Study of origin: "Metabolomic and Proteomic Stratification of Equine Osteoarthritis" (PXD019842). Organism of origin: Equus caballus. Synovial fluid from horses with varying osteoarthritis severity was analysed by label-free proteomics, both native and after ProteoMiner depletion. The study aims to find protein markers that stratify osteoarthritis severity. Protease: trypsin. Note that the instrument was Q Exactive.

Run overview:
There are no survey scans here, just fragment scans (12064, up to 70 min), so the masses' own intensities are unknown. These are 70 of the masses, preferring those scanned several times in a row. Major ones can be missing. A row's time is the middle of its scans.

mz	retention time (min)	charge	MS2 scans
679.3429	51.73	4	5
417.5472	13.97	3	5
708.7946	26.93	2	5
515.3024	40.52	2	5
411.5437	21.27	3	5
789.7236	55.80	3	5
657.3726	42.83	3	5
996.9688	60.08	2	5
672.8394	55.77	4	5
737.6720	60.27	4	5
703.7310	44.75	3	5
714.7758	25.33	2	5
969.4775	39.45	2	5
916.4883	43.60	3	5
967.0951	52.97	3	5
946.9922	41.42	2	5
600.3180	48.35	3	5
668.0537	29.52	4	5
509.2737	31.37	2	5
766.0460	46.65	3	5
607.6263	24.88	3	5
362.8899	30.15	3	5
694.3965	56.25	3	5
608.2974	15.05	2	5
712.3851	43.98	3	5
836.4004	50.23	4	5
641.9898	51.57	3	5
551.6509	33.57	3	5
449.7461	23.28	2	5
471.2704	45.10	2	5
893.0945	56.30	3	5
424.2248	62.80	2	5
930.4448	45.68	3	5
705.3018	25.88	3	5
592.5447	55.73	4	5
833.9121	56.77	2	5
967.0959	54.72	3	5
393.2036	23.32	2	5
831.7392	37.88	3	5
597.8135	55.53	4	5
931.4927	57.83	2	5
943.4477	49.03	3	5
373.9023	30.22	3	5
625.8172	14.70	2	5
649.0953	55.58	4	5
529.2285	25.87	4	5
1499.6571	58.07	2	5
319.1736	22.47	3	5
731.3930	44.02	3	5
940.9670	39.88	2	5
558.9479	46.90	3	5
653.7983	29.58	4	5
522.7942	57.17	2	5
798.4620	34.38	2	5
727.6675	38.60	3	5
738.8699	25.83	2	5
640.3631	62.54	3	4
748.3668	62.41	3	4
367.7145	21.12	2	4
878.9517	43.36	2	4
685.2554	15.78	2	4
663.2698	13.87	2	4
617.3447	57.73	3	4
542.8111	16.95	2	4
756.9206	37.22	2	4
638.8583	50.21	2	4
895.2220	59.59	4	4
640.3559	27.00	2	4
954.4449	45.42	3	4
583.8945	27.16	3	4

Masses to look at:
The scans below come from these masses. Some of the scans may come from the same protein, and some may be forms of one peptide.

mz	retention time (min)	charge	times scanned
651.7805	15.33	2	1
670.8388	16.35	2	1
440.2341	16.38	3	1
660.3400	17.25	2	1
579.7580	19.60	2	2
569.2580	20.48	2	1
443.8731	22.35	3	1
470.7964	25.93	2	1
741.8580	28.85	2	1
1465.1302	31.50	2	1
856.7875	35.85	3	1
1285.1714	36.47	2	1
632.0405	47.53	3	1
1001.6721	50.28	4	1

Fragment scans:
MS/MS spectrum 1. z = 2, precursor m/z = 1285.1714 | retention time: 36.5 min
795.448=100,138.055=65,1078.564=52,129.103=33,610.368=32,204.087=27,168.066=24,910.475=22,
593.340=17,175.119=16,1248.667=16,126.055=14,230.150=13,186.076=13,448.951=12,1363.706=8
Ranked matches:
1. TKTETITGFQVDAVPAN(deam)GQPPIQR (prob. 90%)
Peak assignments: {"175.119": "y1", "230.150": "b2", "593.340": "y5-NH3", "610.368": "y5", "795.448": "y7", "910.475": "y8", "1078.564": "y10", "1248.667": "y12", "1363.706": "y13"}

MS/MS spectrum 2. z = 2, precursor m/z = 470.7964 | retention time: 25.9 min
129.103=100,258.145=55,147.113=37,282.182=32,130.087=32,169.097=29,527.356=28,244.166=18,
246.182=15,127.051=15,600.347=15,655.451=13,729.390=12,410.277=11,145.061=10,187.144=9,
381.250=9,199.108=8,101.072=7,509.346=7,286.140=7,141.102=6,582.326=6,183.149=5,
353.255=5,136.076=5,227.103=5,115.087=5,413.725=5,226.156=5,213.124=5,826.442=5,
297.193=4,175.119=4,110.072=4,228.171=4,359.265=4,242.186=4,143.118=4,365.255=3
Ranked matches:
1. (cam)-DLKPAIVK (prob. 65%)
2. D(cam)LKPAIVK (prob. 5%)
3. none of these (prob. 30%)
Peak assignments (first sequence): {"129.103": "y1-H2O", "130.087": "y1-NH3", "145.061": "a1", "147.113": "y1", "228.171": "y2-H2O", "246.182": "y2", "258.145": "a2", "282.182": "internal-PAI", "286.140": "b2", "297.193": "internal-KPA", "359.265": "y3", "381.250": "internal-PAIV", "410.277": "internal-LKPA", "527.356": "y5", "582.326": "b5", "655.451": "y6"}

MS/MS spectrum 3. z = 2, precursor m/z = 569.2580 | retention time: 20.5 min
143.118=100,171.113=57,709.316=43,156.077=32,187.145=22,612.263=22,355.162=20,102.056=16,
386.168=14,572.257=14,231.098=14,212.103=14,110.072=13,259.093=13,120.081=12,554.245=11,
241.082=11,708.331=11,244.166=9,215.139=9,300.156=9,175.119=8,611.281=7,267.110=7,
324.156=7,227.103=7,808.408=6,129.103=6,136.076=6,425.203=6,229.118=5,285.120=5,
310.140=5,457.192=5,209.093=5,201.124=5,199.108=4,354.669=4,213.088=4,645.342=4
Ranked matches:
1. AVEEPPQ(deam)TEH (prob. 95%)
Peak assignments: {"102.056": "E immonium", "110.072": "H immonium", "143.118": "a2", "156.077": "y1", "171.113": "b2", "199.108": "internal-EP-CO", "201.124": "internal-VE-CO", "209.093": "internal-EP-H2O", "213.088": "internal-Q(deam)T-H2O", "227.103": "internal-EP", "229.118": "internal-VE", "231.098": "internal-Q(deam)T", "241.082": "internal-EE-H2O", "259.093": "internal-EE", "267.110": "y2-H2O", "285.120": "y2", "300.156": "b3", "324.156": "internal-EPP", "355.162": "y6++", "386.168": "y3", "425.203": "internal-PPQ(deam)T", "457.192": "internal-PQ(deam)TE", "554.245": "internal-PPQ(deam)TE", "612.263": "y5", "709.316": "y6"}

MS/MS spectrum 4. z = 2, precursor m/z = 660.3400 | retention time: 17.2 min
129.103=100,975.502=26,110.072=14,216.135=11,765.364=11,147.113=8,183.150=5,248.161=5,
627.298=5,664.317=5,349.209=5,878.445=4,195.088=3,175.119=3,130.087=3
Ranked matches:
1. ESKPLTGEQ(deam)TTK (prob. 95%)
Peak assignments: {"129.103": "y1-H2O", "130.087": "y1-NH3", "147.113": "y1", "248.161": "y2", "349.209": "y3", "627.298": "internal-PLTGEQ(deam)", "664.317": "y6", "765.364": "y7", "878.445": "y8", "975.502": "y9"}

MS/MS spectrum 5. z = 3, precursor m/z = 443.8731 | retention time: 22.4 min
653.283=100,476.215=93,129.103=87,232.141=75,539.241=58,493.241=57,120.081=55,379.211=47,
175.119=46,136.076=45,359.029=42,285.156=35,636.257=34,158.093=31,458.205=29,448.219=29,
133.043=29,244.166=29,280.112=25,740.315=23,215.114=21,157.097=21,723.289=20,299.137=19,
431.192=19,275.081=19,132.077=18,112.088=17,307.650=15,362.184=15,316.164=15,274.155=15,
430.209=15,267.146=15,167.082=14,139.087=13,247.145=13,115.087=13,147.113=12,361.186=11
Ranked matches:
1. KYSNPSNC(cam)FGR (prob. 99%)
Peak assignments: {"112.088": "R-NH3 immonium", "120.081": "F immonium", "133.043": "C(cam) immonium", "136.076": "Y immonium", "158.093": "y1-NH3", "175.119": "y1", "215.114": "y2-NH3", "232.141": "y2", "274.155": "b2-H2O", "275.081": "internal-NC(cam)", "299.137": "internal-SNP", "361.186": "b3-H2O", "362.184": "y3-NH3", "379.211": "y3", "476.215": "y8++", "493.241": "b4", "539.241": "y4", "636.257": "y5-NH3", "653.283": "y5", "723.289": "y6-NH3", "740.315": "y6"}

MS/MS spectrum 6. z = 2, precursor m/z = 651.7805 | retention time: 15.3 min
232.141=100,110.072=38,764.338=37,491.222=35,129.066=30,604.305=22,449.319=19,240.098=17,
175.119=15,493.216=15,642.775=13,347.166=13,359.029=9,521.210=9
Ranked matches:
1. EQGSHC(cam)ISGN(deam)GR (prob. 99%)
Peak assignments: {"110.072": "H immonium", "175.119": "y1", "232.141": "y2", "240.098": "b2-H2O", "347.166": "y3", "491.222": "y5", "521.210": "b5-H2O", "604.305": "y6", "642.775": "prec-H2O++", "764.338": "y7"}

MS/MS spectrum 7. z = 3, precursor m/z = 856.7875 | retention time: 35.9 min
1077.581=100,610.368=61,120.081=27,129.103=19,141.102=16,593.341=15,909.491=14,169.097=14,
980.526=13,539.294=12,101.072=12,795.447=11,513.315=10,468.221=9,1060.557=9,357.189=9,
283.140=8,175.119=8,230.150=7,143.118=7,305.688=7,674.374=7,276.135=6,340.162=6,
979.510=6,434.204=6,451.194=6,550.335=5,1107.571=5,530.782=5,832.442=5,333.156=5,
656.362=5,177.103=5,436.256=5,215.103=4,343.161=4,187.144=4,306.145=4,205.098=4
Relative to scan 1, the neutral mass is about 0.99 Da lighter. The peaks in common include that scan's b2, y1, y5 and y7. Shifted by that mass: scan 1's y8 to 909.491, y10 to 1077.581.
Ranked matches:
1. TKTETITGFQVDAVPANGQPPIQR (prob. 99%)
Peak assignments: {"101.072": "Q immonium", "120.081": "F immonium", "141.102": "internal-PA-CO", "169.097": "internal-PA", "175.119": "y1", "177.103": "internal-GF-CO", "205.098": "internal-GF", "215.103": "internal-VD", "230.150": "b2", "276.135": "internal-FQ", "283.140": "internal-PAN", "305.688": "y5++", "306.145": "internal-TGF", "333.156": "internal-GFQ", "340.162": "internal-PANG", "343.161": "internal-QVD", "434.204": "internal-TGFQ", "436.256": "internal-QPPI", "468.221": "internal-PANGQ", "513.315": "y4", "530.782": "y10-NH3++", "539.294": "y10++", "593.341": "y5-NH3", "610.368": "y5", "656.362": "b6-H2O", "674.374": "b6", "795.447": "y7", "832.442": "b8", "909.491": "y8", "979.510": "b9", "980.526": "y9", "1060.557": "y10-NH3", "1077.581": "y10", "1107.571": "b10"}

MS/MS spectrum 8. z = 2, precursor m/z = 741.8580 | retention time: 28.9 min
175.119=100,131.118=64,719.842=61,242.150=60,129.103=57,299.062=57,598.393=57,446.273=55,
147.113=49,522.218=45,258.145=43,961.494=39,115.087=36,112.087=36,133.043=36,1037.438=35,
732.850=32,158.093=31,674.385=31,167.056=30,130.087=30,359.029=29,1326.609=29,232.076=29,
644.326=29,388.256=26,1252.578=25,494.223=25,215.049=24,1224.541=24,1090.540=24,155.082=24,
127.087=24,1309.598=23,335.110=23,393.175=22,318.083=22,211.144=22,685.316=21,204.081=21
Ranked matches:
1. IQEEGTEVELTGR plus a sodium ion in place of a proton (+21.982 Da), site not determined (prob. 90%)
Peak assignments: {"112.087": "R-NH3 immonium", "158.093": "y1-NH3", "175.119": "y1", "242.150": "b2", "393.175": "b3", "446.273": "y4", "494.223": "a4", "522.218": "b4", "674.385": "y6", "685.316": "y12++", "732.850": "prec-H2O++", "961.494": "y9", "1037.438": "b9", "1090.540": "y10", "1224.541": "y11-NH3"}

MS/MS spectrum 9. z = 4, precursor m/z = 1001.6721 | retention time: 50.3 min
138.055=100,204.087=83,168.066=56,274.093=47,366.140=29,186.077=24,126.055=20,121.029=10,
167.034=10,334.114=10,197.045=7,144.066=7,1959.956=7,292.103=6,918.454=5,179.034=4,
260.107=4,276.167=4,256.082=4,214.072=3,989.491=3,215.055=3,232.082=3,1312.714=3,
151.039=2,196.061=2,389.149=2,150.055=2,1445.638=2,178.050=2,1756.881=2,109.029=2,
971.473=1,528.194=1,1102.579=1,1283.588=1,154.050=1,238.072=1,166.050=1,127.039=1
Ranked matches:
1. VC(cam)LDC(cam)PLLAPLN(HexNAc5Hex4NeuAc2)DTR picked at isotope +1 (prob. 90%)
Peak assignments: {"138.055": "HexNAc fragment oxonium", "144.066": "HexNAc fragment oxonium", "168.066": "HexNAc-2H2O oxonium", "186.077": "HexNAc-H2O oxonium", "204.087": "HexNAc oxonium", "260.107": "b2", "274.093": "NeuAc-H2O oxonium", "276.167": "y2", "292.103": "NeuAc oxonium", "366.140": "HexHexNAc oxonium", "389.149": "internal-C(cam)LD", "528.194": "Hex2HexNAc oxonium", "971.473": "b8", "1756.881": "Y0", "1959.956": "Y1"}

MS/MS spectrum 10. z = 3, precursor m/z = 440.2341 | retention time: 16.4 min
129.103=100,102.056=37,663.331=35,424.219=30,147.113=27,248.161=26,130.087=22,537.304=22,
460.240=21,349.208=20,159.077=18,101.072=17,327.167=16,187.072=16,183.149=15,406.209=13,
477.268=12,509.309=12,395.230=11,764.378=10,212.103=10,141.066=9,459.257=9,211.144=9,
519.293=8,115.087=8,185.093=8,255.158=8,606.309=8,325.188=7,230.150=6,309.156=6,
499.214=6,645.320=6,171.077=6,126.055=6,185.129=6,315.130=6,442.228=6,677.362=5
Compared with scan 4, this peptide measures about 0.98 Da lighter. Shared peaks include that scan's y1, y2 and y3. Moved by the same mass: scan 4's y6 to 663.331, y7 to 764.378.
Ranked matches:
1. ESKPLTGEQTTK (prob. 99%)
Peak assignments: {"101.072": "Q immonium", "102.056": "a1", "129.103": "y1-H2O", "130.087": "y1-NH3", "141.066": "internal-TG-H2O", "147.113": "y1", "159.077": "internal-TG", "183.149": "internal-PL-CO", "187.072": "internal-GE", "211.144": "internal-PL", "230.150": "y2-H2O", "248.161": "y2", "315.130": "internal-GEQ", "327.167": "b3-H2O", "349.208": "y3", "424.219": "b4-H2O", "442.228": "b4", "459.257": "y4-H2O", "460.240": "y4-NH3", "477.268": "y4", "537.304": "b5-H2O", "606.309": "y5", "645.320": "y6-H2O", "663.331": "y6", "764.378": "y7"}

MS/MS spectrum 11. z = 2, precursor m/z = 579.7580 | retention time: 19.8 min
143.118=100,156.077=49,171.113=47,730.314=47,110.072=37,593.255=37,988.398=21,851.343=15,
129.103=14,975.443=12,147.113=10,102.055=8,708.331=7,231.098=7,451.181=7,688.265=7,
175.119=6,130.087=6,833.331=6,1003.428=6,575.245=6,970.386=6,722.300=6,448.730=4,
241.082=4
Ranked matches:
1. AVEEPPQTEH + a sodium ion in place of a proton (+21.982 Da) (site open) (prob. 35%)
2. none of these (prob. 65%)
Peak assignments: {"102.055": "E immonium", "110.072": "H immonium", "143.118": "a2", "156.077": "y1", "171.113": "b2", "231.098": "internal-TE", "451.181": "b4", "708.331": "y6", "970.386": "y8-H2O", "975.443": "a9", "988.398": "y8", "1003.428": "b9"}

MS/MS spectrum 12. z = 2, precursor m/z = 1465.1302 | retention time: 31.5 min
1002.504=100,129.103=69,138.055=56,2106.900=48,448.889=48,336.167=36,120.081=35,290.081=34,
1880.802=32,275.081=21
Ranked matches:
1. GFNC(cam)ESKPEPEETC(cam)FDKYTGNTYR (prob. 60%)
2. none of these (prob. 40%)
Peak assignments: {"120.081": "F immonium", "275.081": "internal-NC(cam)", "290.081": "internal-C(cam)E", "1002.504": "y8", "1880.802": "y15", "2106.900": "y17"}

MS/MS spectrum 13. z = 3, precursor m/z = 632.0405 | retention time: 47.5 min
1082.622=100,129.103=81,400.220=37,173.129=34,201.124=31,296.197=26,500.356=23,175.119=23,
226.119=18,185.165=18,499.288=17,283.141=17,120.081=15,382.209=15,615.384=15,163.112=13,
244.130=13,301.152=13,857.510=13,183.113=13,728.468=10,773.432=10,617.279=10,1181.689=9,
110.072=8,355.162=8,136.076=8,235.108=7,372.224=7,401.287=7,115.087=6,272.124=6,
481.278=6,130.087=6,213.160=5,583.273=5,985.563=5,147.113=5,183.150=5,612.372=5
Ranked matches:
1. LSLVGDKVPQELDVLLR (prob. 99%)
Peak assignments: {"173.129": "a2", "175.119": "y1", "183.113": "b2-H2O", "185.165": "internal-LV-CO", "201.124": "b2", "213.160": "internal-LV", "226.119": "internal-PQ", "244.130": "internal-DK", "272.124": "internal-VGD", "296.197": "b3-H2O", "301.152": "internal-GDK", "355.162": "internal-PQE", "400.220": "internal-VGDK", "401.287": "y3", "500.356": "y4", "583.273": "internal-PQELD", "615.384": "y5", "728.468": "y6", "857.510": "y7", "985.563": "y8", "1082.622": "y9", "1181.689": "y10"}

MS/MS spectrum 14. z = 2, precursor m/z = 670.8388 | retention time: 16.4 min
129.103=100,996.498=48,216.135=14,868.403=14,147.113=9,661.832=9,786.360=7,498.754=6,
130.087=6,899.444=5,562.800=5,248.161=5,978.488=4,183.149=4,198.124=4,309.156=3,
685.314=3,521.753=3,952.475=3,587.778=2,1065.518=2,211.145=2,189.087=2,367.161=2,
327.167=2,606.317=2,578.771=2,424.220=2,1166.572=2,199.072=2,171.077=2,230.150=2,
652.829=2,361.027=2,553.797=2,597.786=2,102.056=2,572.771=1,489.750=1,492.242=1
Relative to scan 10, this peptide measures about 21.98 Da heavier. Recurring here: scan 10's y1 and y2. Moved by the same mass: that scan's y6 to 685.314, y7 to 786.360.
Ranked matches:
1. ESKPLTGEQTTK, carrying a sodium ion in place of a proton (+21.982 Da) at an undetermined site (prob. 90%)
Peak assignments: {"102.056": "a1", "129.103": "y1-H2O", "130.087": "y1-NH3", "147.113": "y1", "183.149": "internal-PL-CO", "189.087": "a2", "198.124": "internal-SK-H2O", "199.072": "b2-H2O", "211.145": "internal-PL", "216.135": "internal-SK", "230.150": "y2-H2O", "248.161": "y2", "327.167": "b3-H2O", "424.220": "b4-H2O", "489.750": "y9-H2O++", "498.754": "y9++", "553.797": "y10-H2O++", "562.800": "y10++", "597.786": "b11++", "606.317": "y11++", "661.832": "prec-H2O++", "685.314": "y6", "786.360": "y7", "899.444": "y8", "978.488": "y9-H2O", "996.498": "y9"}

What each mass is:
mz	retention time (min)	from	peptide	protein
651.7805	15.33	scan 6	EQGSHC(cam)ISGN(deam)GR	A2M
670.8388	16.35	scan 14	ESKPLTGEQTTK, carrying a sodium ion in place of a proton (+21.982 Da) at an undetermined site	FN1
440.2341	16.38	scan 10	ESKPLTGEQTTK	FN1
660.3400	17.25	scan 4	ESKPLTGEQ(deam)TTK	FN1
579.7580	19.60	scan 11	AVEEPPQTEH plus a sodium ion in place of a proton (+21.982 Da), site not determined (only a guess)	Carboxylic ester hydrolase (A0A9L0SFT5), if the peptide is right
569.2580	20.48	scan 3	AVEEPPQ(deam)TEH	Carboxylic ester hydrolase (A0A9L0SFT5)
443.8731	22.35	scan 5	KYSNPSNC(cam)FGR	A2M
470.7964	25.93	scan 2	(cam)-DLKPAIVK (uncertain)	A2M, if the peptide is right
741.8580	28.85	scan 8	IQEEGTEVELTGR plus a sodium ion in place of a proton (+21.982 Da), site not determined	A2M
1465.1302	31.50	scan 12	GFNC(cam)ESKPEPEETC(cam)FDKYTGNTYR (uncertain)	FN1, if the peptide is right
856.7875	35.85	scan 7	TKTETITGFQVDAVPANGQPPIQR	FN1
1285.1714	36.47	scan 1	TKTETITGFQVDAVPAN(deam)GQPPIQR	FN1
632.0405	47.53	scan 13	LSLVGDKVPQELDVLLR	PLTP
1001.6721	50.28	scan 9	VC(cam)LDC(cam)PLLAPLN(HexNAc5Hex4NeuAc2)DTR picked at isotope +1	AHSG

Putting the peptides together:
- Scans 1, 4, 7, 10 and 14: 2 peptides of Fibronectin (FN1, Q28377). These scans cover residues 985-996 and 1927-1950 of its 2477 residues. Scan 12 may belong here too.
- Scans 5, 6 and 8: 3 peptides of Alpha-2-macroglobulin (A2M, F6RI47). These scans cover residues 271-281, 326-338 and 845-856 of its 1476 residues. Scan 2 may belong here too.